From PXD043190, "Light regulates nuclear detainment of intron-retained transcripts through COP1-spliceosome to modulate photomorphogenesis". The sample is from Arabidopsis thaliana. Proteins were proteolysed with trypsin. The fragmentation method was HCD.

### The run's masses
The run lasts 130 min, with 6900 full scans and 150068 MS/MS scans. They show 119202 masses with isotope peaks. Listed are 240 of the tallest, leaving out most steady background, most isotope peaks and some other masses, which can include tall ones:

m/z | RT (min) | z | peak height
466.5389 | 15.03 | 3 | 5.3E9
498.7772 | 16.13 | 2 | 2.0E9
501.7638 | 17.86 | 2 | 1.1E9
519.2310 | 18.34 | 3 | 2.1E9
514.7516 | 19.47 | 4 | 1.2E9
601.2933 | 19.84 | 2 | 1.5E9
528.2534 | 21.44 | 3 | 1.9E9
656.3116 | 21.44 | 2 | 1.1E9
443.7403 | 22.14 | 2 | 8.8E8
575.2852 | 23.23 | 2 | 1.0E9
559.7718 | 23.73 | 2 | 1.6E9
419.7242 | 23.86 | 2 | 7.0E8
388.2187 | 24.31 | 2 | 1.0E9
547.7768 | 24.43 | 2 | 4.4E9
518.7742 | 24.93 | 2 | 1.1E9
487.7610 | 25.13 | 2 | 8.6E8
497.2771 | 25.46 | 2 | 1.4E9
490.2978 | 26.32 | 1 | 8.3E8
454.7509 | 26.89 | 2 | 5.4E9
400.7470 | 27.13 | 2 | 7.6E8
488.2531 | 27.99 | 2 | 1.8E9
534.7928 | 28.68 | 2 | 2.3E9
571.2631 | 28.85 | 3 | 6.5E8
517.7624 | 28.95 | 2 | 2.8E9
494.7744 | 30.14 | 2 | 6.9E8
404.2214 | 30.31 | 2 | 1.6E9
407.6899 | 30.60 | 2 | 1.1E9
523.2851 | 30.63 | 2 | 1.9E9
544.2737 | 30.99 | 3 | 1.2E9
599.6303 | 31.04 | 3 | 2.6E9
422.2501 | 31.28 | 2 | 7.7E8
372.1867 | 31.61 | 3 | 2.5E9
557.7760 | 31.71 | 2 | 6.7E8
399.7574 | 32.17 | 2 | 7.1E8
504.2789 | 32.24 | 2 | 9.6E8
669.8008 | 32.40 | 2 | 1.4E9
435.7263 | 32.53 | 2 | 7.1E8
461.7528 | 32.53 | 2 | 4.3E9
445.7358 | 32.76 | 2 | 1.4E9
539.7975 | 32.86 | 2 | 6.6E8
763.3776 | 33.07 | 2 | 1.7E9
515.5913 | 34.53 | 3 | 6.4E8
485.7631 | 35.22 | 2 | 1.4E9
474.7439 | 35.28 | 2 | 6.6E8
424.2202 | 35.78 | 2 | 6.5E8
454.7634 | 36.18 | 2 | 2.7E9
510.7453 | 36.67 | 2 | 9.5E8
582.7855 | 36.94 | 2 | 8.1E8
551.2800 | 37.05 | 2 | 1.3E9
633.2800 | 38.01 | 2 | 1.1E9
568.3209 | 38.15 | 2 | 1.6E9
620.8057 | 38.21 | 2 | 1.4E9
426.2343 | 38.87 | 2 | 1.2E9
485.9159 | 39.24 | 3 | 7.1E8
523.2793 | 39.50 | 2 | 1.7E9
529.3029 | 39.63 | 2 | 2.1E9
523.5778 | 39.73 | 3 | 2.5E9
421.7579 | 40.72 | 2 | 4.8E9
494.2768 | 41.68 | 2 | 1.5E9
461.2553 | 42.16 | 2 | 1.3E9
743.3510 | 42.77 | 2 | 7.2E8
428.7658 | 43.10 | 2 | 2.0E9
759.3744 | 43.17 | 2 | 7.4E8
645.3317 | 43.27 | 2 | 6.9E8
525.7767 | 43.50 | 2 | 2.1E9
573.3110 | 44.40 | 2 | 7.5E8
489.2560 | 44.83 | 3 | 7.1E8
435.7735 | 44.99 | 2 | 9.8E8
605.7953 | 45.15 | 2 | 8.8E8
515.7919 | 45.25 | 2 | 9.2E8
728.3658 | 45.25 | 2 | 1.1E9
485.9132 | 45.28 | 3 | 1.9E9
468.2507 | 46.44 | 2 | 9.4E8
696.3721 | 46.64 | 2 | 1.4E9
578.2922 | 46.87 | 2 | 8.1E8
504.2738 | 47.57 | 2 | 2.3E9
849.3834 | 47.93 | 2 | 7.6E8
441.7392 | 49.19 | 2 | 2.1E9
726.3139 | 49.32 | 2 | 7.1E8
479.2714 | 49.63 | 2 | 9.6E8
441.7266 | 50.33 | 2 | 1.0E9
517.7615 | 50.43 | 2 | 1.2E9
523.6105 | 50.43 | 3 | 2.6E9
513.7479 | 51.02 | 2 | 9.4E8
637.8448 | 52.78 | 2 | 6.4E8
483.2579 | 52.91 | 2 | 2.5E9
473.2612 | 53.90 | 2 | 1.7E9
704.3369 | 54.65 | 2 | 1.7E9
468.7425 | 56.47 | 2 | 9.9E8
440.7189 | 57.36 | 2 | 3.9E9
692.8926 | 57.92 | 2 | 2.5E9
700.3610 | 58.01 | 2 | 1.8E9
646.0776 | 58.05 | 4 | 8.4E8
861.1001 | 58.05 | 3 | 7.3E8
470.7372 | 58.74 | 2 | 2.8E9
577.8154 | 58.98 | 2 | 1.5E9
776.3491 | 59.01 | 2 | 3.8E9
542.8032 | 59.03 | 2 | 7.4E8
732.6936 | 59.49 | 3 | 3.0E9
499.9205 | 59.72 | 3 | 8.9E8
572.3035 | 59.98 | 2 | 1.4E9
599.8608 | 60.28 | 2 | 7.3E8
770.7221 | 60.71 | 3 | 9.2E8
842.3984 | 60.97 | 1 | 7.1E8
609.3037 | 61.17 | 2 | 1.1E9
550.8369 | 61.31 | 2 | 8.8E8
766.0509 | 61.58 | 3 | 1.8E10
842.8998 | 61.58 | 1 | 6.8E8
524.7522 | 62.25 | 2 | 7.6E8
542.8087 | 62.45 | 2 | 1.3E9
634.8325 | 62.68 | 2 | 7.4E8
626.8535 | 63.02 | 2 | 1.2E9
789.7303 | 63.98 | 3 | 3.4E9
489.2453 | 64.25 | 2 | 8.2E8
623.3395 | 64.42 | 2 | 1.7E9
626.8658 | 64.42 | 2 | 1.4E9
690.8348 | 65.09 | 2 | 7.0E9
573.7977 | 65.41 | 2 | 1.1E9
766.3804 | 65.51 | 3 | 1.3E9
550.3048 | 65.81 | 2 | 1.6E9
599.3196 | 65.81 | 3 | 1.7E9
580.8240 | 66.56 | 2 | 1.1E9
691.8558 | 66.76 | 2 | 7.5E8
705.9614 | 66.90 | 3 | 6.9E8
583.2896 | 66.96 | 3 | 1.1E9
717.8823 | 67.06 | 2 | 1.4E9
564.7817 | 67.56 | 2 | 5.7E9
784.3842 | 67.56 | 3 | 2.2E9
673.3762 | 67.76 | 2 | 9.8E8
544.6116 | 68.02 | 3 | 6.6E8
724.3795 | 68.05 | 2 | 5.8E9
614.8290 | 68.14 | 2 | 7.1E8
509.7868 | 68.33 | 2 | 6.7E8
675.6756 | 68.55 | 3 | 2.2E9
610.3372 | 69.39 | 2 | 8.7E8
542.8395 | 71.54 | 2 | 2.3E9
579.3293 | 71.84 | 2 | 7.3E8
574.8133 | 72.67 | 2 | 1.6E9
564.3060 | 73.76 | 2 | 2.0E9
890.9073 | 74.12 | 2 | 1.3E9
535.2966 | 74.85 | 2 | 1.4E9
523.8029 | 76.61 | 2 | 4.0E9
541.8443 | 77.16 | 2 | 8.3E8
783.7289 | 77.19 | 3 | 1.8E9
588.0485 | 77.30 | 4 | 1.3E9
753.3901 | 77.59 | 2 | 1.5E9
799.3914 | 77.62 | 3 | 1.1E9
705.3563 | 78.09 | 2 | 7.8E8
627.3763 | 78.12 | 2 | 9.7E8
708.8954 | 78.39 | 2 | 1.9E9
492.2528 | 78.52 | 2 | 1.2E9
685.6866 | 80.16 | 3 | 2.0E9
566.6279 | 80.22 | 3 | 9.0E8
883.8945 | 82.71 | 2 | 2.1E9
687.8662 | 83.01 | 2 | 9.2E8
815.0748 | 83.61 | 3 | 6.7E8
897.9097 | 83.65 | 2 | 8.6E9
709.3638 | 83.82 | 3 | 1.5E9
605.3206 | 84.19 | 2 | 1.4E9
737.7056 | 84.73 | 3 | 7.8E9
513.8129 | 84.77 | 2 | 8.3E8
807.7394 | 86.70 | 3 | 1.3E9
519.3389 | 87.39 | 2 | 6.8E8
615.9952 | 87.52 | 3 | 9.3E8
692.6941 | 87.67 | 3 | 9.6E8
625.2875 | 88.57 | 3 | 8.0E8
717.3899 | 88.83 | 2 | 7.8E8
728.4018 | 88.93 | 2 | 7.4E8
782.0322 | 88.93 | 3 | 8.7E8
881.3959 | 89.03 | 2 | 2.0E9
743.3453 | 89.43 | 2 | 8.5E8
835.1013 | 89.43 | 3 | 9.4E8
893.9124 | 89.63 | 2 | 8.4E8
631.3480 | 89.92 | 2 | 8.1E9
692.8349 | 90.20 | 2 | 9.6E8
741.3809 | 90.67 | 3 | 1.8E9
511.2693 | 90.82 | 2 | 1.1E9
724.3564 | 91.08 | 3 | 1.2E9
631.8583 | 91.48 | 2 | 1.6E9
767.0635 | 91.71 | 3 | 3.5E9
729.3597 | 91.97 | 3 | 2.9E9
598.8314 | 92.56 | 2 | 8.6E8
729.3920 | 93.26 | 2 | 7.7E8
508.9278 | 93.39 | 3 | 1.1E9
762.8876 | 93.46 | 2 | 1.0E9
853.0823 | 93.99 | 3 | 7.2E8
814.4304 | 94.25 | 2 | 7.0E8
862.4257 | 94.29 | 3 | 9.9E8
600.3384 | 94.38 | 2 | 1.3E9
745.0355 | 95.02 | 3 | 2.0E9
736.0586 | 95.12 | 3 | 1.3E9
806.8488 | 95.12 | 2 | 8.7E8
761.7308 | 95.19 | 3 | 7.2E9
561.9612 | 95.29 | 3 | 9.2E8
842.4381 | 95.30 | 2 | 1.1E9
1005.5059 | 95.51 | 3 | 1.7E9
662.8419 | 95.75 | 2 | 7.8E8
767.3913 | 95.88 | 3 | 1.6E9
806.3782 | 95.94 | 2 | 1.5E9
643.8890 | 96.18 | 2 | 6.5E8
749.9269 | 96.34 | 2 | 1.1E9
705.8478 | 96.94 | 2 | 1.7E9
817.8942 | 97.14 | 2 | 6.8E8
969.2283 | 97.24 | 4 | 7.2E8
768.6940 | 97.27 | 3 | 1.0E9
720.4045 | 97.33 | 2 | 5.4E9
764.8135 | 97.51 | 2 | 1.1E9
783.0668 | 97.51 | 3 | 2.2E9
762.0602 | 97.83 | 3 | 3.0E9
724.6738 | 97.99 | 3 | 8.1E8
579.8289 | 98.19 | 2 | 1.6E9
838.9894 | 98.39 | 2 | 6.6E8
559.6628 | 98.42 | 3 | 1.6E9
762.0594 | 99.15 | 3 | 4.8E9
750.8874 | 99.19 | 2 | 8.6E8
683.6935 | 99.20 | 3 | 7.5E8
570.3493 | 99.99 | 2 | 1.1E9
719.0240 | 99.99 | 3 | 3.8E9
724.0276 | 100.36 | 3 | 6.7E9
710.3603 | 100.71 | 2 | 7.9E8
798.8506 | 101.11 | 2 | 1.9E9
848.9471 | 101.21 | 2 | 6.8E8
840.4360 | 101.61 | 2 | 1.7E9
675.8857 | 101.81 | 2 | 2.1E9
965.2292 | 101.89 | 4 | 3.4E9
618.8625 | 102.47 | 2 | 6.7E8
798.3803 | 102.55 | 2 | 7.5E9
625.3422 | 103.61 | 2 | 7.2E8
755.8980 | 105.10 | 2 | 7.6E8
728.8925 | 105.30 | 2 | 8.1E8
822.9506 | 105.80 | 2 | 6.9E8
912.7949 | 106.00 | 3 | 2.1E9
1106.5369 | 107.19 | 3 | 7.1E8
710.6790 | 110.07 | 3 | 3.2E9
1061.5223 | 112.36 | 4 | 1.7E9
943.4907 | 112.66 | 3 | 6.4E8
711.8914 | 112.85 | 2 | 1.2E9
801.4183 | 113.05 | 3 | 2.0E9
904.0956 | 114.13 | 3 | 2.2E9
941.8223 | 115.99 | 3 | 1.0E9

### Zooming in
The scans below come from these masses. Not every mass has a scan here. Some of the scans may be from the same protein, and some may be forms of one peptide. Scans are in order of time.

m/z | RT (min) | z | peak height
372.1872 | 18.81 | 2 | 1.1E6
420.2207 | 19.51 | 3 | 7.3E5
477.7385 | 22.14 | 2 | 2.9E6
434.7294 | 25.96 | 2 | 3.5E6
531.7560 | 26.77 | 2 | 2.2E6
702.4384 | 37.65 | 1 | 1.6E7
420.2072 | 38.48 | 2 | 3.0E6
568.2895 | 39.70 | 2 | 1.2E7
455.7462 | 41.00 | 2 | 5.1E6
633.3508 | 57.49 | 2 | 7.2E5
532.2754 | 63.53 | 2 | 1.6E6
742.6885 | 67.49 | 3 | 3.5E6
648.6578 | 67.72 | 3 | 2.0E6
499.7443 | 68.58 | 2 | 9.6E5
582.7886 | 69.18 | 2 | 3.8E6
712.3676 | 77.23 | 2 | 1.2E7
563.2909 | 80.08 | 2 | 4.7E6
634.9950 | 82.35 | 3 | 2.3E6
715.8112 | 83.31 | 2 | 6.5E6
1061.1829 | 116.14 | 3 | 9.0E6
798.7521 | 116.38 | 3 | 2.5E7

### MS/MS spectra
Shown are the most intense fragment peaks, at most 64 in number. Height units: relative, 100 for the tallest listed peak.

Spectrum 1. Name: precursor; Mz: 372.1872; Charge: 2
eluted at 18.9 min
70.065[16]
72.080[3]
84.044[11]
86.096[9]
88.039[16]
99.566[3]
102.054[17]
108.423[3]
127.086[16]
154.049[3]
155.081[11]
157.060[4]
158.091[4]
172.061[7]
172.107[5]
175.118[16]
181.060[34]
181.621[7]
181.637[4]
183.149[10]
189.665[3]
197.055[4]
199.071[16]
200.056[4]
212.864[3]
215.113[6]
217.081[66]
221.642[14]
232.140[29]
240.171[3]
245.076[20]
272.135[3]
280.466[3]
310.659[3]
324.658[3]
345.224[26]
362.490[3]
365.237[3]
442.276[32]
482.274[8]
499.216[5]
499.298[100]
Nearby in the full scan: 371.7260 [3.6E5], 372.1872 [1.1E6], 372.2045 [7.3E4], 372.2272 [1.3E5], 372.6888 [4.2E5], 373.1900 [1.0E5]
Assigned peaks:
| m/z | ion |
|---|---|
| 175.12 | y1 +R |
| 232.14 | y2 +G |
| 345.22 | y3 +I |
| 442.28 | y4 +P |
| 221.64 | y4++ |
| 499.30 | y5 +G |
| 245.08 | b2 +DE |
| 158.09 | y1-NH3 |
| 215.11 | y2-NH3 |
| 482.27 | y5-NH3 |
| 88.04 | a1 |
| 217.08 | a2 |
| 127.09 | int. GP-CO |
| 155.08 | int. GP |
| 70.07 | immonium P |
| 84.04 | immonium E-H2O |
| 86.10 | immonium L/I |
| 102.05 | immonium E |
Likeliest peptide: DEGPIGR
Confidence: strong, 95%
From: Aha1 domain-containing protein (MEC18.18, Q9LHL7)

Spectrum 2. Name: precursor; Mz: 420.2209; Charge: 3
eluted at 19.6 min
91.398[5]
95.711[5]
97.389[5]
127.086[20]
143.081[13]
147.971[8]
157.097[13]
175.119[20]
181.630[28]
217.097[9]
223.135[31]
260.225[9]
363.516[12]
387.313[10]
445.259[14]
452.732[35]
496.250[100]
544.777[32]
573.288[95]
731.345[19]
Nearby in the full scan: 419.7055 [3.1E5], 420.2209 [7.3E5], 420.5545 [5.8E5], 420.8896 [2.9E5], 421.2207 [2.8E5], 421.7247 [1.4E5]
Assigned peaks:
| m/z | ion |
|---|---|
| 175.12 | y1 +R |
| 445.26 | y3 +NR |
| 223.14 | y3++ |
| 452.73 | y8++ |
| 496.25 | y9++ +S |
| 544.78 | y10++ +P |
| 573.29 | y11++ +G |
| 731.35 | y6-NH3 |
| 157.10 | int. GV |
Likeliest peptide: IGPSGVTSDNRR
Confidence: very strong, 99%
From: Subtilisin-like protease SBT1.5 (SBT1.5, Q9LUM3)

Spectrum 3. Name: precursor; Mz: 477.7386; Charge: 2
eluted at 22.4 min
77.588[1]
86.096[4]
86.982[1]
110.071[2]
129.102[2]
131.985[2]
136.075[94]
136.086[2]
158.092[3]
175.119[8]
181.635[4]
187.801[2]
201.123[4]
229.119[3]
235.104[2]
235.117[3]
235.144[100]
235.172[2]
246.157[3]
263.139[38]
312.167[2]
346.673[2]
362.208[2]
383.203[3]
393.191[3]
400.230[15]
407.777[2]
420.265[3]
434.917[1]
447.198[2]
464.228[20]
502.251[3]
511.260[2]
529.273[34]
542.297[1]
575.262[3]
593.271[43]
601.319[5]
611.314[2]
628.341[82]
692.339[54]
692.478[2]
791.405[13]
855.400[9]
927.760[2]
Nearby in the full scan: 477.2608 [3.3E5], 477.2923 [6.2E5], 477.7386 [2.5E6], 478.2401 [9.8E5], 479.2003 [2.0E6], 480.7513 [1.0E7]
Assigned peaks:
| m/z | ion |
|---|---|
| 175.12 | y1 +R |
| 246.16 | y2 +A |
| 393.19 | y3 +M(ox) |
| 464.23 | y4 +A |
| 593.27 | y5 +E |
| 692.34 | y6 +V |
| 346.67 | y6++ |
| 855.40 | y7 +Y |
| 263.14 | b2 +VY |
| 362.21 | b3 +V |
| 158.09 | y1-NH3 |
| 400.23 | y4-CH4SO |
| 447.20 | y4-NH3 |
| 529.27 | y5-CH4SO |
| 575.26 | y5-H2O |
| 628.34 | y6-CH4SO |
| 791.41 | y7-CH4SO |
| 235.14 | a2 |
| 201.12 | int. VE-CO |
| 229.12 | int. VE |
| 136.08 | immonium Y |
Likeliest peptide: VYVEAM(ox)AR
Confidence: very strong, 99%
From: Aha1 domain-containing protein (MEC18.18, Q9LHL7)

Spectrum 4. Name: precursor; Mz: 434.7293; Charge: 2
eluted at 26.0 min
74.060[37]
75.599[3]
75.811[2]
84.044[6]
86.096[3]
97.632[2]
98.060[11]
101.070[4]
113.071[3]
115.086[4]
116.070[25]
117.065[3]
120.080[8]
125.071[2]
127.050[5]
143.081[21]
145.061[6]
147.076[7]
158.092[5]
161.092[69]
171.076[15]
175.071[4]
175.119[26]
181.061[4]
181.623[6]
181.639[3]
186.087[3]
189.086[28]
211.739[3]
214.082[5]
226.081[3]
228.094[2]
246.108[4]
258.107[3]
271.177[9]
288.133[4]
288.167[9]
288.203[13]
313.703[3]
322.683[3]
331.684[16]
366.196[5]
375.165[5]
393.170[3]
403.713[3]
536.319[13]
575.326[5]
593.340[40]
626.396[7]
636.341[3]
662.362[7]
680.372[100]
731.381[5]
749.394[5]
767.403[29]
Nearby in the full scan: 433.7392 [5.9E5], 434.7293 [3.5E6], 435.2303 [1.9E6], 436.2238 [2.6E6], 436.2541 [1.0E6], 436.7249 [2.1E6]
Assigned peaks:
| m/z | ion |
|---|---|
| 175.12 | y1 +R |
| 288.20 | y2 +L |
| 536.32 | y4 +TF |
| 593.34 | y5 +G |
| 680.37 | y6 +S |
| 767.40 | y7 +S |
| 189.09 | b2 +TS |
| 158.09 | y1-NH3 |
| 271.18 | y2-NH3 |
| 575.33 | y5-H2O |
| 288.17 | y5-H2O++ |
| 662.36 | y6-H2O |
| 331.68 | y6-H2O++ |
| 749.39 | y7-H2O |
| 171.08 | b2-H2O |
| 258.11 | b3-H2O |
| 74.06 | a1 |
| 161.09 | a2 |
| 117.07 | int. SG-CO |
| 127.05 | int. SG-H2O |
| 145.06 | int. SG |
| 147.08 | int. SS-CO |
| 175.07 | int. SS |
| 246.11 | int. SGT |
| 86.10 | immonium L/I |
| 120.08 | immonium F |
Likeliest peptide: TSSGTFLR
Confidence: strong, 85%
Also possible: TSSGTFIR - very weak, 10%
Mass alone cannot separate the I and L versions.
From: Prolyl 4-hydroxylase 5 (P4H5, Q24JN5) (or a close relative)

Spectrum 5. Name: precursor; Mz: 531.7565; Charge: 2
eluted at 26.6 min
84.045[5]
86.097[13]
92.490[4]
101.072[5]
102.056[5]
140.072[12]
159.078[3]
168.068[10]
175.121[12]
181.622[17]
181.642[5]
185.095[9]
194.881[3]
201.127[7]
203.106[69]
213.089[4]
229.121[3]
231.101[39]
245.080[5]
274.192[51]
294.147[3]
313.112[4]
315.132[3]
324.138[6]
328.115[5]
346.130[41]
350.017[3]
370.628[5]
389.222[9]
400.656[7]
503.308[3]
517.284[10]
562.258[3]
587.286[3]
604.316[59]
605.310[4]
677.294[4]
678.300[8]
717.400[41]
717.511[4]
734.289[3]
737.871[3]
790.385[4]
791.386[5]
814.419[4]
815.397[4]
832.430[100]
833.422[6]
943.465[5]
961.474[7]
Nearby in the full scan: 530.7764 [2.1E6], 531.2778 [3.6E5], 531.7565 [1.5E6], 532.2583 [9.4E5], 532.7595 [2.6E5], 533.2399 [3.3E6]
Assigned peaks:
| m/z | ion |
|---|---|
| 175.12 | y1 +R |
| 274.19 | y2 +V |
| 389.22 | y3 +D |
| 517.28 | y4 +Q |
| 604.32 | y5 +S |
| 717.40 | y6 +L |
| 832.43 | y7 +D |
| 961.47 | y8 +E |
| 231.10 | b2 +TE |
| 346.13 | b3 +D |
| 587.29 | y5-NH3 |
| 294.15 | y5-NH3++ |
| 814.42 | y7-H2O |
| 815.40 | y7-NH3 |
| 943.47 | y8-H2O |
| 213.09 | b2-H2O |
| 203.11 | a2 |
| 201.13 | int. LS |
| 229.12 | int. DL |
| 245.08 | int. ED |
| 84.05 | immonium E-H2O |
| 86.10 | immonium L/I |
| 101.07 | immonium Q |
| 102.06 | immonium E |
Likeliest peptide: TEDLSQDVR
Confidence: very strong, 99%
From: UDP-glucose:glycoprotein glucosyltransferase (UGGT, Q0WL80)

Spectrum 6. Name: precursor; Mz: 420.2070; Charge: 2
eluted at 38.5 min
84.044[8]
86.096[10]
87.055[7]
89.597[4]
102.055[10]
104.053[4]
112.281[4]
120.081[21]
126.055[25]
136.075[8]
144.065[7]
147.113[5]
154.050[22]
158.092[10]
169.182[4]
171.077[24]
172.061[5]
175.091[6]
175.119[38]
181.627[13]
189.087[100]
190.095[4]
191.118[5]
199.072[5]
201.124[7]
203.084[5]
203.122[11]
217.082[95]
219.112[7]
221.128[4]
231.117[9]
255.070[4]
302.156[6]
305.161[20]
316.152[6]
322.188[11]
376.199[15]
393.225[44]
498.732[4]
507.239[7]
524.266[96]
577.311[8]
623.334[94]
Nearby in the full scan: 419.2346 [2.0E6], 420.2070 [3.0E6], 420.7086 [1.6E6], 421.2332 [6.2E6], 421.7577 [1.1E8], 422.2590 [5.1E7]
Assigned peaks:
| m/z | ion |
|---|---|
| 175.12 | y1 +R |
| 322.19 | y2 +F |
| 393.23 | y3 +A |
| 524.27 | y4 +M |
| 623.33 | y5 +V |
| 217.08 | b2 +SE |
| 316.15 | b3 +V |
| 158.09 | y1-NH3 |
| 305.16 | y2-NH3 |
| 376.20 | y3-NH3 |
| 507.24 | y4-NH3 |
| 199.07 | b2-H2O |
| 189.09 | a2 |
| 175.09 | int. MA-CO |
| 191.12 | int. AF-CO |
| 203.08 | int. MA |
| 203.12 | int. VM-CO |
| 219.11 | int. AF |
| 231.12 | int. VM |
| 302.16 | int. VMA |
| 84.04 | immonium E-H2O |
| 102.06 | immonium E |
| 104.05 | immonium M |
| 120.08 | immonium F |
Likeliest peptide: SEVMAFR
Confidence: strong, 95%
From: UDP-glucose:glycoprotein glucosyltransferase (UGGT, Q0WL80)

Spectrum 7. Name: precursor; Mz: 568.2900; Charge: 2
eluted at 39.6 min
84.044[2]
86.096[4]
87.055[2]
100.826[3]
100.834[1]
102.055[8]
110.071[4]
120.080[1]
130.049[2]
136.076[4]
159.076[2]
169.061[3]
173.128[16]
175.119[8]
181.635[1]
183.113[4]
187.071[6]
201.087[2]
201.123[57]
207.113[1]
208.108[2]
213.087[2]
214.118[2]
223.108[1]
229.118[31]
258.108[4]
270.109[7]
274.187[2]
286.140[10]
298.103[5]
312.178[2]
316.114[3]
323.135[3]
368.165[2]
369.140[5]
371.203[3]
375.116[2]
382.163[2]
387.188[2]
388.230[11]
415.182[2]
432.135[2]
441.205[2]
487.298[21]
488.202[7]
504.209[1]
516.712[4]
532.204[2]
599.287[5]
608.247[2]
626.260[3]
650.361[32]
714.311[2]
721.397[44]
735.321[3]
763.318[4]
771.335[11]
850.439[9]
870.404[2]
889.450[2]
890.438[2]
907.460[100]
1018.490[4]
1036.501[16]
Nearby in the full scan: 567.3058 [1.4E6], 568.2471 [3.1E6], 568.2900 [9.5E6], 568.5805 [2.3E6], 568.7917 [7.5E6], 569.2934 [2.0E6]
Assigned peaks:
| m/z | ion |
|---|---|
| 175.12 | y1 +R |
| 274.19 | y2 +V |
| 388.23 | y3 +N |
| 487.30 | y4 +V |
| 650.36 | y5 +Y |
| 721.40 | y6 +A |
| 850.44 | y7 +E |
| 907.46 | y8 +G |
| 1036.50 | y9 +E |
| 229.12 | b2 +VE |
| 286.14 | b3 +G |
| 415.18 | b4 +E |
| 371.20 | y3-NH3 |
| 889.45 | y8-H2O |
| 890.44 | y8-NH3 |
| 1018.49 | y9-H2O |
| 201.12 | a2 |
| 387.19 | a4 |
| 159.08 | int. EG-CO |
| 169.06 | int. EG-H2O |
| 187.07 | int. EG |
| 201.09 | int. EA |
| 214.12 | int. VN |
| 258.11 | int. GEA |
| 298.10 | int. EGE-H2O |
| 316.11 | int. EGE |
| 84.04 | immonium E-H2O |
| 87.06 | immonium N |
| 102.06 | immonium E |
| 136.08 | immonium Y |
Likeliest peptide: VEGEAYVNVR
Confidence: very strong, 99%
From: Aha1 domain-containing protein (MEC18.18, Q9LHL7)

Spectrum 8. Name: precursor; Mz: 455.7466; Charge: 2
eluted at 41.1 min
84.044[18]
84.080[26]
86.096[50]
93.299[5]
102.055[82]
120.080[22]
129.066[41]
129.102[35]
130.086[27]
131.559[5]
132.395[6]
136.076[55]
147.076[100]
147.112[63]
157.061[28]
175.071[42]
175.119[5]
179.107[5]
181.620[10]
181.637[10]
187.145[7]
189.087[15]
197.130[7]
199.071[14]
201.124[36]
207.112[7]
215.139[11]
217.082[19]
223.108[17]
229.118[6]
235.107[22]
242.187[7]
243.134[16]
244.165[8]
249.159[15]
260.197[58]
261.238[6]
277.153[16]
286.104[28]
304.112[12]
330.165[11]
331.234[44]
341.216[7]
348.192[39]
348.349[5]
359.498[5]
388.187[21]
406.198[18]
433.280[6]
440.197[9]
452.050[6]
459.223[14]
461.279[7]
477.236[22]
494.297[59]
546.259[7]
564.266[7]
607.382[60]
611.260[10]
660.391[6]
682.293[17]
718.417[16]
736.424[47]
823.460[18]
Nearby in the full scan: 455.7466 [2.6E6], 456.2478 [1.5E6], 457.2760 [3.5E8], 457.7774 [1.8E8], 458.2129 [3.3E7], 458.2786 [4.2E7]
Assigned peaks:
| m/z | ion |
|---|---|
| 147.11 | y1 +K |
| 260.20 | y2 +L |
| 331.23 | y3 +A |
| 494.30 | y4 +Y |
| 607.38 | y5 +L |
| 736.42 | y6 +E |
| 823.46 | y7 +S |
| 175.07 | b2 +SS |
| 304.11 | b3 +E |
| 129.10 | y1-H2O |
| 130.09 | y1-NH3 |
| 242.19 | y2-H2O |
| 718.42 | y6-H2O |
| 157.06 | b2-H2O |
| 286.10 | b3-H2O |
| 147.08 | a2 |
| 189.09 | int. SE-CO |
| 199.07 | int. SE-H2O |
| 207.11 | int. YA-CO |
| 215.14 | int. EL-CO |
| 217.08 | int. SE |
| 235.11 | int. YA |
| 243.13 | int. EL |
| 249.16 | int. LY-CO |
| 277.15 | int. LY |
| 330.17 | int. SEL |
| 348.19 | int. LYA |
| 388.19 | int. ELY-H2O |
| 406.20 | int. ELY |
| 461.28 | int. LYAL |
| 477.24 | int. ELYA |
| 84.04 | immonium E-H2O |
| 84.08 | immonium K-NH3 |
| 86.10 | immonium L/I |
| 102.06 | immonium E |
| 136.08 | immonium Y |
Likeliest peptide: SSELYALK
Confidence: very strong, 99%
From: UDP-glucose:glycoprotein glucosyltransferase (UGGT, Q0WL80)

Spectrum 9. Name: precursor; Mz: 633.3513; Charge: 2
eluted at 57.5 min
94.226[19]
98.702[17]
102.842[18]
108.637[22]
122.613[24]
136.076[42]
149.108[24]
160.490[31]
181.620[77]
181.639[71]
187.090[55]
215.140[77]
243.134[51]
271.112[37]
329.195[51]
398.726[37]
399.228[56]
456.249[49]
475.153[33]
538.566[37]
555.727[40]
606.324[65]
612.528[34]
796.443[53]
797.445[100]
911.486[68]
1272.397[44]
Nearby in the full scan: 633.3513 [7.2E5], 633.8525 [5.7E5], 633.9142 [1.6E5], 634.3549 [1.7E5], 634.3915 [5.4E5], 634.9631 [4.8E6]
Assigned peaks: none
Likeliest peptide: unknown

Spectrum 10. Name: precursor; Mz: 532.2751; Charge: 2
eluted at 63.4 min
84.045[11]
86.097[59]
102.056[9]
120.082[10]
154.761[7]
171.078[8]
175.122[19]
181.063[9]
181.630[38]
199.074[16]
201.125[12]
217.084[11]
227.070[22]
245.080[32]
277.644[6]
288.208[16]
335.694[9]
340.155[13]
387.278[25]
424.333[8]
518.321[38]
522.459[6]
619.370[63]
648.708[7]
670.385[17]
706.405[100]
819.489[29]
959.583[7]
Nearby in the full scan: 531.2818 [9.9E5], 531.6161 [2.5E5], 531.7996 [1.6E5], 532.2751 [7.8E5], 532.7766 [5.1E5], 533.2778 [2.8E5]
Assigned peaks:
| m/z | ion |
|---|---|
| 175.12 | y1 +R |
| 288.21 | y2 +I |
| 387.28 | y3 +V |
| 518.32 | y4 +M |
| 619.37 | y5 +T |
| 706.41 | y6 +S |
| 819.49 | y7 +L |
| 245.08 | b2 +ED |
| 227.07 | b2-H2O |
| 340.16 | b3-H2O |
| 102.06 | a1 |
| 217.08 | a2 |
| 201.13 | int. LS |
| 84.05 | immonium E-H2O |
| 86.10 | immonium L/I |
Likeliest peptide: EDLSTMVIR
Confidence: very strong, 99%
From: UDP-glucose:glycoprotein glucosyltransferase (UGGT, Q0WL80)

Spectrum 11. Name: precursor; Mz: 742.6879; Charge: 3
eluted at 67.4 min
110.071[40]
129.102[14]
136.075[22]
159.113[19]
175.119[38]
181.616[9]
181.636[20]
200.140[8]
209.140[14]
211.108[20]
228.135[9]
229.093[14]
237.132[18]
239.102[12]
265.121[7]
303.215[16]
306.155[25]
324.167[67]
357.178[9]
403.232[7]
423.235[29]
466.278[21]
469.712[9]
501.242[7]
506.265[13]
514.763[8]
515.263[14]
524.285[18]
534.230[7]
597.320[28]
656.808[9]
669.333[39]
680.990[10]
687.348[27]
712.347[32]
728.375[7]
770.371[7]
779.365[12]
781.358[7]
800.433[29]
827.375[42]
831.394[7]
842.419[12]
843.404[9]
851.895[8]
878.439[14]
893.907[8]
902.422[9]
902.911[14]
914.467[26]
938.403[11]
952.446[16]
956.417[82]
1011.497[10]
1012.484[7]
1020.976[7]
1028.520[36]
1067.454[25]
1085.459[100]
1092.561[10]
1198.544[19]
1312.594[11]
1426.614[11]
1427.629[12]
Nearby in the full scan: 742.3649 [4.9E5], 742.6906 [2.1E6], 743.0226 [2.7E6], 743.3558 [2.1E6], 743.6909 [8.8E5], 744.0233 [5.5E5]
Assigned peaks:
| m/z | ion |
|---|---|
| 175.12 | y1 +R |
| 303.22 | y2 +K |
| 466.28 | y3 +Y |
| 597.32 | y4 +M |
| 712.35 | y5 +D |
| 827.38 | y6 +D |
| 956.42 | y7 +E |
| 1085.46 | y8 +E |
| 1198.54 | y9 +L |
| 1312.59 | y10 +N |
| 851.90 | y13++ +YLN |
| 902.42 | y14++ +T |
| 324.17 | b3 +SVH |
| 423.24 | b4 +V |
| 524.29 | b5 +T |
| 687.35 | b6 +Y |
| 800.43 | b7 +L |
| 914.47 | b8 +N |
| 1028.52 | b9 +N |
| 514.76 | b9++ |
| 938.40 | y7-H2O |
| 1067.45 | y8-H2O |
| 534.23 | y8-H2O++ |
| 893.91 | y14-NH3++ |
| 306.16 | b3-H2O |
| 669.33 | b6-H2O |
| 1011.50 | b9-NH3 |
| 159.11 | a2 |
| 200.14 | int. LN-CO |
| 228.14 | int. LN |
| 229.09 | int. NN |
| 265.12 | int. TY |
| 357.18 | int. NLE |
| 110.07 | immonium H |
| 136.08 | immonium Y |
Likeliest peptide: SVHVTYLNNLEEDDMYKR
Confidence: very strong, 99%
From: UDP-glucose:glycoprotein glucosyltransferase (UGGT, Q0WL80)

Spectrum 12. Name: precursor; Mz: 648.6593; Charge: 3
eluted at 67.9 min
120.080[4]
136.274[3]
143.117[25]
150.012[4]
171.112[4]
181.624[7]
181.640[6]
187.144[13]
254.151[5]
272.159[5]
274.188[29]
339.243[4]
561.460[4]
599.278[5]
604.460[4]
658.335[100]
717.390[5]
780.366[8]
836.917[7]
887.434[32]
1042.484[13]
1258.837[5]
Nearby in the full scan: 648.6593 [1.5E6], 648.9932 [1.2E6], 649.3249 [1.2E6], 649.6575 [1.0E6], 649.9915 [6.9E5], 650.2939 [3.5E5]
Assigned peaks:
| m/z | ion |
|---|---|
| 274.19 | y2 +VR |
| 717.39 | y6 |
| 658.34 | y11++ |
| 780.37 | y13++ +ED |
| 836.92 | y14++ +L |
| 887.43 | y15++ +T |
| 171.11 | b2 +GI |
| 272.16 | b3 +T |
| 254.15 | b3-H2O |
| 143.12 | a2 |
| 599.28 | int. PRTED |
Likeliest peptide: GITLEDPRTEDLSQDVR
Confidence: strong, 90%
From: UDP-glucose:glycoprotein glucosyltransferase (UGGT, Q0WL80)

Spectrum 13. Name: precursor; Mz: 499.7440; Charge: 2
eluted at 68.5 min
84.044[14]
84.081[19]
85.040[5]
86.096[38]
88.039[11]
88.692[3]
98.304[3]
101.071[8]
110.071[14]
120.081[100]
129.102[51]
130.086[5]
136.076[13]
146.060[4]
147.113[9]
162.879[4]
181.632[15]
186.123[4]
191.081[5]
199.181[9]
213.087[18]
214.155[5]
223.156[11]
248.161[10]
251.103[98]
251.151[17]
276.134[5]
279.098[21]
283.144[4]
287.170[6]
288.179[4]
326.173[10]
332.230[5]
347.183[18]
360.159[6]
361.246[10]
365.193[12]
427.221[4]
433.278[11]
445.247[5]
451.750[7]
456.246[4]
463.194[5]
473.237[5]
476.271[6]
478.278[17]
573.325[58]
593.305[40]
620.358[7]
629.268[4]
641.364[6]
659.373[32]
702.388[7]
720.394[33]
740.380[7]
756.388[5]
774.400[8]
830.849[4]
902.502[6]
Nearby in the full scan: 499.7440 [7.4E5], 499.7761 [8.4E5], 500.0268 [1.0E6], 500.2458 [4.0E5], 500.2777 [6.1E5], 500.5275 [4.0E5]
Assigned peaks:
| m/z | ion |
|---|---|
| 147.11 | y1 +K |
| 248.16 | y2 +T |
| 361.25 | y3 +I |
| 476.27 | y4 +D |
| 573.33 | y5 +P |
| 287.17 | y5++ |
| 720.39 | y6 +F |
| 279.10 | b2 +DY |
| 129.10 | y1-H2O |
| 130.09 | y1-NH3 |
| 702.39 | y6-H2O |
| 88.04 | a1 |
| 251.10 | a2 |
| 213.09 | int. PD |
| 326.17 | int. PDI |
| 360.16 | int. FPD |
| 427.22 | int. PDIT |
| 473.24 | int. FPDI |
| 84.08 | immonium K-NH3 |
| 86.10 | immonium L/I |
| 120.08 | immonium F |
| 136.08 | immonium Y |
Likeliest peptide: DYFPDITK
Confidence: very strong, 99%
From: DGCR14-like protein (F17A17.13, Q9S7V6)
Another precursor seems to contribute: HLNLDFQLIKDPETGKK, charge 4, m/z 499.78; its peaks: b2 251.15, y3 332.23, b3 365.19, y4 433.28, b4 478.28, b5 593.31, y6 659.37, y7 774.40, y8 902.50

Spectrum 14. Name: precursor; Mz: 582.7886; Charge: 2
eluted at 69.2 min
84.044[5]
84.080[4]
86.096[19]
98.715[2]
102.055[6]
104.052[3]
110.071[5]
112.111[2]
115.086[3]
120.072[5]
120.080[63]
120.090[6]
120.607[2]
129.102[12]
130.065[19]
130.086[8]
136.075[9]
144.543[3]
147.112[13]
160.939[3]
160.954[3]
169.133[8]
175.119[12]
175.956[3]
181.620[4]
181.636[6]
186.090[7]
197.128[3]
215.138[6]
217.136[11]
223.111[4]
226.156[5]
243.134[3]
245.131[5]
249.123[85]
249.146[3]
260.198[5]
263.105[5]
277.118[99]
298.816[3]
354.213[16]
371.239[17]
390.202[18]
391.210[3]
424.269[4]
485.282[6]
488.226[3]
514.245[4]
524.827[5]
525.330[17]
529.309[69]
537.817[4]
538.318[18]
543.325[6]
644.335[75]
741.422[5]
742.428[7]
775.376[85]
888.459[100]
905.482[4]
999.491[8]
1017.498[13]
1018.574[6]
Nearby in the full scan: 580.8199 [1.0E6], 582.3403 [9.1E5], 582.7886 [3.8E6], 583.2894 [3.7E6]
Assigned peaks:
| m/z | ion |
|---|---|
| 175.12 | y1 +R |
| 371.24 | y3 +PV |
| 529.31 | y5 +GT |
| 644.34 | y6 +D |
| 775.38 | y7 +M |
| 888.46 | y8 +L |
| 1017.50 | y9 +E |
| 277.12 | b2 +FE |
| 390.20 | b3 +L |
| 354.21 | y3-NH3 |
| 999.49 | y9-H2O |
| 249.12 | a2 |
| 169.13 | int. PV-CO |
| 197.13 | int. PV |
| 215.14 | int. EL-CO |
| 217.14 | int. LM-CO |
| 243.13 | int. EL |
| 245.13 | int. LM |
| 84.04 | immonium E-H2O |
| 86.10 | immonium L/I |
| 102.06 | immonium E |
| 104.05 | immonium M |
| 120.08 | immonium F |
Likeliest peptide: FELMDGTPVR
Confidence: very strong, 99%
From: Vacuolar protein sorting-associated protein 26B (VPS26B, Q9T091)

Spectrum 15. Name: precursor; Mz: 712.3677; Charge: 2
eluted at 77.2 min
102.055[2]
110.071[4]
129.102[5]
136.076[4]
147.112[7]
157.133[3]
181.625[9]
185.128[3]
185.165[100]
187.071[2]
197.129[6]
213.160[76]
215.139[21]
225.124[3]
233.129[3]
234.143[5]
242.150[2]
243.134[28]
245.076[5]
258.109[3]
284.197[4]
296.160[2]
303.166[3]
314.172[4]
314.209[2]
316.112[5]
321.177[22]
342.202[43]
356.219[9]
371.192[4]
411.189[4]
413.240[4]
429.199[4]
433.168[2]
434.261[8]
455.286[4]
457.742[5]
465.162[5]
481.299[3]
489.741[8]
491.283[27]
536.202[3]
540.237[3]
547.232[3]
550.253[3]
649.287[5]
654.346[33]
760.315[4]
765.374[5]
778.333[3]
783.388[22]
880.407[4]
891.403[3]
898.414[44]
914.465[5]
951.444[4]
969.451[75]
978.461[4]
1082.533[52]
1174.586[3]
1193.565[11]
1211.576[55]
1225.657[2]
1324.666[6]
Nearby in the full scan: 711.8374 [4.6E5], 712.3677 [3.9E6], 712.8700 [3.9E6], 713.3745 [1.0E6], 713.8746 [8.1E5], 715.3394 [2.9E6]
Assigned peaks:
| m/z | ion |
|---|---|
| 147.11 | y1 +K |
| 234.14 | y2 +S |
| 321.18 | y3 +S |
| 434.26 | y4 +L |
| 491.28 | y5 +G |
| 654.35 | y6 +Y |
| 783.39 | y7 +E |
| 898.41 | y8 +D |
| 969.45 | y9 +A |
| 1082.53 | y10 +L |
| 1211.58 | y11 +E |
| 1324.67 | y12 +L |
| 213.16 | b2 +VL |
| 342.20 | b3 +E |
| 455.29 | b4 +L |
| 129.10 | y1-H2O |
| 303.17 | y3-H2O |
| 765.37 | y7-H2O |
| 880.41 | y8-H2O |
| 951.44 | y9-H2O |
| 1193.57 | y11-H2O |
| 185.17 | a2 |
| 314.21 | a3 |
| 157.13 | int. LA-CO |
| 185.13 | int. LA |
| 187.07 | int. AD |
| 215.14 | int. LE-CO |
| 225.12 | int. LE-H2O |
| 243.13 | int. LE |
| 245.08 | int. DE |
| 296.16 | int. ELA-H2O |
| 314.17 | int. ELA |
| 316.11 | int. ADE |
| 356.22 | int. LEL |
| 429.20 | int. ELAD |
| 465.16 | int. DEYG |
| 102.06 | immonium E |
| 136.08 | immonium Y |
Likeliest peptide: VLELADEYGLSSK
Confidence: very strong, 99%
From: UDP-glucose:glycoprotein glucosyltransferase (UGGT, Q0WL80)

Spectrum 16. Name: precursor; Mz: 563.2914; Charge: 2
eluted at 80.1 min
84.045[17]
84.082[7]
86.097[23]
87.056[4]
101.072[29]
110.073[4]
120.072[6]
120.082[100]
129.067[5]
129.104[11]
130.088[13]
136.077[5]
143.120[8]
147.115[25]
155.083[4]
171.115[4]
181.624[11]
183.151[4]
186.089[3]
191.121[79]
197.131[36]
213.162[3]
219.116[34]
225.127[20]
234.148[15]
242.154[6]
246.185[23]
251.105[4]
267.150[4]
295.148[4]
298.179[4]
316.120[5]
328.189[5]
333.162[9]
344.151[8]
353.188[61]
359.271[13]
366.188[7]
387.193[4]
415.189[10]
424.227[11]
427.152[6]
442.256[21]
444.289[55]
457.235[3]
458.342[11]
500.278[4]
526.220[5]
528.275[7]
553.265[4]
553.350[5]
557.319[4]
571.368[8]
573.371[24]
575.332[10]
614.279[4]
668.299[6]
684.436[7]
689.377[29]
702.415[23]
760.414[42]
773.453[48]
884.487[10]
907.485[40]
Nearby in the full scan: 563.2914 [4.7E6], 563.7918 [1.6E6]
Assigned peaks:
| m/z | ion |
|---|---|
| 147.12 | y1 +K |
| 234.15 | y2 +S |
| 444.29 | y4 +PL |
| 575.33 | y5 +M |
| 689.38 | y6 +N |
| 760.41 | y7 +A |
| 907.49 | y8 +F |
| 219.12 | b2 +AF |
| 366.19 | b3 +F |
| 129.10 | y1-H2O |
| 130.09 | y1-NH3 |
| 557.32 | y5-H2O |
| 191.12 | a2 |
| 186.09 | int. AN |
| 295.15 | int. FF |
| 298.18 | int. PLS |
| 333.16 | int. FAN |
| 84.08 | immonium K-NH3 |
| 86.10 | immonium L/I |
| 87.06 | immonium N |
| 120.08 | immonium F |
Likeliest peptide: AFFANMPLSK
Confidence: very strong, 99%
From: UDP-glucose:glycoprotein glucosyltransferase (UGGT, Q0WL80)

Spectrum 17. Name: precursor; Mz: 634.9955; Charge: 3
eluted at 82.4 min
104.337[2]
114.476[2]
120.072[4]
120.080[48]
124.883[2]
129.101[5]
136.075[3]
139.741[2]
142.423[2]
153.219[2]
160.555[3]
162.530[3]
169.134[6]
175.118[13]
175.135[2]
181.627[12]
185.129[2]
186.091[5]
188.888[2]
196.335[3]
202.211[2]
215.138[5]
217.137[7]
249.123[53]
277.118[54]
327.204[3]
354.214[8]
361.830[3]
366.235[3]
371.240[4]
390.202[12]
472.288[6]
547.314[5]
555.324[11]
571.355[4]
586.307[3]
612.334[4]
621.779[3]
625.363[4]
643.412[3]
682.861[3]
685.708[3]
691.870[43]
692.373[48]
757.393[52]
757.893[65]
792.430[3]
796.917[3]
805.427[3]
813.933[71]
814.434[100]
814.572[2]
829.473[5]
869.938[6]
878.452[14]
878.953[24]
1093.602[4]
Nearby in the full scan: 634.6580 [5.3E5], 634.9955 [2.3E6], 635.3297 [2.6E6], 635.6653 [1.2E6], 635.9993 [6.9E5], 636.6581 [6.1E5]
Relative to scan 14, this peptide measures about 738.40 Da heavier. Shared peaks include scan 14's b2, b3, y1 and y3.
Assigned peaks:
| m/z | ion |
|---|---|
| 175.12 | y1 +R |
| 371.24 | y3 +PV |
| 571.36 | y5 +SI |
| 555.32 | y10++ |
| 691.87 | y13++ +DGT |
| 757.39 | y14++ +M |
| 813.93 | y15++ +L |
| 878.45 | y16++ +E |
| 277.12 | b2 +FE |
| 390.20 | b3 +L |
| 354.21 | y3-NH3 |
| 682.86 | y13-H2O++ |
| 805.43 | y15-NH3++ |
| 869.94 | y16-NH3++ |
| 249.12 | a2 |
| 120.08 | immonium F |
| 692.37 | y13++ M+1 |
| 757.89 | y14++ M+1 |
| 814.43 | y15++ M+1 |
| 878.95 | y16++ M+1 |
Likeliest peptide: FELMDGTPVRGESIPVR
Confidence: very strong, 99%
From: Vacuolar protein sorting-associated protein 26B (VPS26B, Q9T091)

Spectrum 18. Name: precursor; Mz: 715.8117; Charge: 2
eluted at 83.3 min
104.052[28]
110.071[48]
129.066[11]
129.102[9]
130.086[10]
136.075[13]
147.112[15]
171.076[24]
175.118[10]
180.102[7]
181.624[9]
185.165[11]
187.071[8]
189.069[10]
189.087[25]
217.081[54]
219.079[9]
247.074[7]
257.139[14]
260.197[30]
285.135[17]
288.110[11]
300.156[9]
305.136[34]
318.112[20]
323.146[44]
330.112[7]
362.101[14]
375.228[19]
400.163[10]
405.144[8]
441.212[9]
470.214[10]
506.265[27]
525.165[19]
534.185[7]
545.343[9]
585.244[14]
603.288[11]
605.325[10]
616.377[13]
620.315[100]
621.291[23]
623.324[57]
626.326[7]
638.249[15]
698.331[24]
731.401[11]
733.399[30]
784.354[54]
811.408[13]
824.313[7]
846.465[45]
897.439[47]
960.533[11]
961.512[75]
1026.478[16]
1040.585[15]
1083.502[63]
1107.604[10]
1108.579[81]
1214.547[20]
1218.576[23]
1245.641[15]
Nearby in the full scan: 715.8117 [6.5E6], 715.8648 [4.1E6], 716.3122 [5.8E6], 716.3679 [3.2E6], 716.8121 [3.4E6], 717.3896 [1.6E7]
Assigned peaks:
| m/z | ion |
|---|---|
| 147.11 | y1 +K |
| 260.20 | y2 +I |
| 375.23 | y3 +D |
| 506.27 | y4 +M |
| 621.29 | y5 +D |
| 784.35 | y6 +Y |
| 897.44 | y7 +L |
| 1026.48 | y8 +E |
| 1083.50 | y9 +G |
| 1214.55 | y10 +M |
| 217.08 | b2 +TD |
| 405.14 | b4 +MG |
| 534.19 | b5 +E |
| 129.10 | y1-H2O |
| 130.09 | y1-NH3 |
| 330.11 | b3-H2O |
| 189.09 | a2 |
| 300.16 | int. GEL |
| 318.11 | int. MGE |
| 362.10 | int. DMD |
| 525.17 | int. YDMD |
| 104.05 | immonium M |
| 136.08 | immonium Y |
Likeliest peptide: TDMGELYDMDIK
Confidence: very strong, 99%
From: UDP-glucose:glycoprotein glucosyltransferase (UGGT, Q0WL80)

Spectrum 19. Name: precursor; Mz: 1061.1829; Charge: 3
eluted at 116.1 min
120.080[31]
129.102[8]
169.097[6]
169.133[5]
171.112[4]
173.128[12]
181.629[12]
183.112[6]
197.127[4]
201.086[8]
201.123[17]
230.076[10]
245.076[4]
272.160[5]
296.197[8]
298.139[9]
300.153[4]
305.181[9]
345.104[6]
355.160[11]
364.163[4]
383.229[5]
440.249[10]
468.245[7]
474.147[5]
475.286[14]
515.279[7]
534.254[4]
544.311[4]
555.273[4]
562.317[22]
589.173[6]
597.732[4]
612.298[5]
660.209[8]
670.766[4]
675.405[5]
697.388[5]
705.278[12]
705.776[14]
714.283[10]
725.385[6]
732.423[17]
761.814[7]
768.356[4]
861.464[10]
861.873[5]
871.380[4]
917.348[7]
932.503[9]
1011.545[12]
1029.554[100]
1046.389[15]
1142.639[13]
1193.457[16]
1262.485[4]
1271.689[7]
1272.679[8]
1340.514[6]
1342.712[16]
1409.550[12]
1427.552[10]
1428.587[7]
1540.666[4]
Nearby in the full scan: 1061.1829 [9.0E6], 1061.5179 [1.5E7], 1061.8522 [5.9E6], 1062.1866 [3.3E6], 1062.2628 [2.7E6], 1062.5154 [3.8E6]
Assigned peaks:
| m/z | ion |
|---|---|
| 305.18 | y3 +GTK |
| 475.29 | y5 +GL |
| 562.32 | y6 +S |
| 675.41 | y7 +L |
| 732.42 | y8 +G |
| 861.46 | y9 +E |
| 932.50 | y10 +A |
| 1029.55 | y11 +P |
| 515.28 | y11++ |
| 1142.64 | y12 +I |
| 1271.69 | y13 +E |
| 1342.71 | y14 +A |
| 230.08 | b2 +ND |
| 345.10 | b3 +D |
| 474.15 | b4 +E |
| 589.17 | b5 +D |
| 660.21 | b6 +A |
| 917.35 | b8 +KE |
| 1046.39 | b9 +E |
| 1193.46 | b10 +F |
| 1340.51 | b11 +F |
| 670.77 | b11++ |
| 1427.55 | b12 +S |
| 714.28 | b12++ |
| 129.10 | y1-H2O |
| 201.12 | y4-NH3++ |
| 544.31 | y6-H2O |
| 1011.55 | y11-H2O |
| 1409.55 | b12-H2O |
| 705.28 | b12-H2O++ |
| 761.81 | b13-H2O++ |
| 861.87 | b15-H2O++ |
| 169.10 | int. PA |
| 171.11 | int. VA |
| 201.09 | int. AE |
| 245.08 | int. DE |
| 272.16 | int. TVA |
| 298.14 | int. PAE |
| 300.15 | int. VAE |
| 355.16 | int. PAEG |
| 468.25 | int. PAEGL |
| 534.25 | int. KEEF |
| 555.27 | int. PAEGLS |
| 120.08 | immonium F |
| 705.78 | b12-H2O++ M+1 |
Likeliest peptide: NDDEDAKEEFFSLVTVAEIPAEGLSGLGTK
Confidence: very strong, 99%
From: Large ribosomal subunit protein eL31z (RPL31A, Q9SLL7) (or a close relative)

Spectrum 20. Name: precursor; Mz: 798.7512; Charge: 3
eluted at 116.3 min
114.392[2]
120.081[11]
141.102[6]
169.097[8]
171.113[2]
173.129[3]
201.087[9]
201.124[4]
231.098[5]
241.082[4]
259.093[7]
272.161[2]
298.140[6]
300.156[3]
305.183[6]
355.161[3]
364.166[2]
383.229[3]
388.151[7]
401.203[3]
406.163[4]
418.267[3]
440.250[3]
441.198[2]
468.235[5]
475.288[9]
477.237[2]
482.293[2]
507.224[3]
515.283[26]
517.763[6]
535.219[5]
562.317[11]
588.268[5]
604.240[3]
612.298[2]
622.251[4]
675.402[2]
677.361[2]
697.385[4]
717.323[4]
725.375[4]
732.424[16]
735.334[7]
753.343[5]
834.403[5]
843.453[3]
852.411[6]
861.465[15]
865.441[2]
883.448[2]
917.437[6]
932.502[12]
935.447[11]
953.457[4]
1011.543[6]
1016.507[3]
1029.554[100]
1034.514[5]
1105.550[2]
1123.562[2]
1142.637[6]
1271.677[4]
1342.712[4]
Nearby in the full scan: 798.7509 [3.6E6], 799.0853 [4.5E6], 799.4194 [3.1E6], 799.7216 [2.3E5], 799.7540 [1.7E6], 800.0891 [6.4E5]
Compared with scan 19, the neutral mass is about 787.30 Da lighter. The peaks in common include scan 19's y8, y9, y10, y11, y11++, y12, y13 and y14. Shifted by that mass: that scan's b9 to 259.09 (b2 here), b10 to 406.16 (b3 here).
Assigned peaks:
| m/z | ion |
|---|---|
| 305.18 | y3 +GTK |
| 418.27 | y4 +L |
| 475.29 | y5 +G |
| 562.32 | y6 +S |
| 675.40 | y7 +L |
| 732.42 | y8 +G |
| 861.47 | y9 +E |
| 932.50 | y10 +A |
| 1029.55 | y11 +P |
| 515.28 | y11++ |
| 1142.64 | y12 +I |
| 1271.68 | y13 +E |
| 1342.71 | y14 +A |
| 259.09 | b2 +EE |
| 406.16 | b3 +F |
| 753.34 | b6 +FSL |
| 852.41 | b7 +V |
| 953.46 | b8 +T |
| 1123.56 | b10 +VA |
| 201.12 | y4-NH3++ |
| 843.45 | y9-H2O |
| 1011.54 | y11-H2O |
| 241.08 | b2-H2O |
| 388.15 | b3-H2O |
| 535.22 | b4-H2O |
| 622.25 | b5-H2O |
| 735.33 | b6-H2O |
| 834.40 | b7-H2O |
| 935.45 | b8-H2O |
| 1034.51 | b9-H2O |
| 1105.55 | b10-H2O |
| 231.10 | a2 |
| 141.10 | int. PA-CO |
| 169.10 | int. PA |
| 171.11 | int. VA |
| 201.09 | int. AE |
| 272.16 | int. TVA |
| 298.14 | int. PAE |
| 300.16 | int. VAE |
| 355.16 | int. PAEG |
| 401.20 | int. TVAE |
| 120.08 | immonium F |
Likeliest peptide: EEFFSLVTVAEIPAEGLSGLGTK
Confidence: very strong, 99%
From: Large ribosomal subunit protein eL31z (RPL31A, Q9SLL7) (or a close relative)

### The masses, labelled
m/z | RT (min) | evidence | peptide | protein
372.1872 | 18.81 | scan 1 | DEGPIGR | MEC18.18
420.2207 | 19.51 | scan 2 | IGPSGVTSDNRR | SBT1.5
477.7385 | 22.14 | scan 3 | VYVEAM(ox)AR | MEC18.18
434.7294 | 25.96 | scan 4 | TSSGTFLR | P4H5 (or a close relative)
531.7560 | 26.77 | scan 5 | TEDLSQDVR | UGGT
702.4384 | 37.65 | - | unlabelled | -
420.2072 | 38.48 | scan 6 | SEVMAFR | UGGT
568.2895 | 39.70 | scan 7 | VEGEAYVNVR | MEC18.18
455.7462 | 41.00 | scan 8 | SSELYALK | UGGT
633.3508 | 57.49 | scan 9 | unlabelled | -
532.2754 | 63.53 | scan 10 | EDLSTMVIR | UGGT
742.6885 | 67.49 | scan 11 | SVHVTYLNNLEEDDMYKR | UGGT
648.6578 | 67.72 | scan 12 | GITLEDPRTEDLSQDVR | UGGT
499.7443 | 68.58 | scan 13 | DYFPDITK | F17A17.13
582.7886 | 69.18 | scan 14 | FELMDGTPVR | VPS26B
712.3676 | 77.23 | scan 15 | VLELADEYGLSSK | UGGT
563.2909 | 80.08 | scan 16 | AFFANMPLSK | UGGT
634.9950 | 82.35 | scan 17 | FELMDGTPVRGESIPVR | VPS26B
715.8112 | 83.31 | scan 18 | TDMGELYDMDIK | UGGT
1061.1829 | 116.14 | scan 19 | NDDEDAKEEFFSLVTVAEIPAEGLSGLGTK | RPL31A (or a close relative)
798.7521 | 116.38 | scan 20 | EEFFSLVTVAEIPAEGLSGLGTK | RPL31A (or a close relative)

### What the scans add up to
- Scans 1, 3 and 7: 3 peptides of Aha1 domain-containing protein (MEC18.18, Q9LHL7). These scans cover residues 66-75, 132-138 and 158-165 of its 360 residues.
- Scans 5, 6, 8, 10, 11, 12, 15, 16 and 18: 9 peptides of UDP-glucose:glycoprotein glucosyltransferase (UGGT, Q0WL80). These scans cover residues 277-293, 309-315, 456-473, 563-571, 864-876, 1085-1094, 1199-1206 and 1410-1421 of its 1613 residues.
- Scans 14 and 17: 2 peptides of Vacuolar protein sorting-associated protein 26B (VPS26B, Q9T091). These scans cover residues 233-249 of its 303 residues.
- Scans 19 and 20: 2 peptides of Large ribosomal subunit protein eL31z (RPL31A, Q9SLL7). These scans cover residues 84-113 of its 119 residues. Each could also come from a close relative.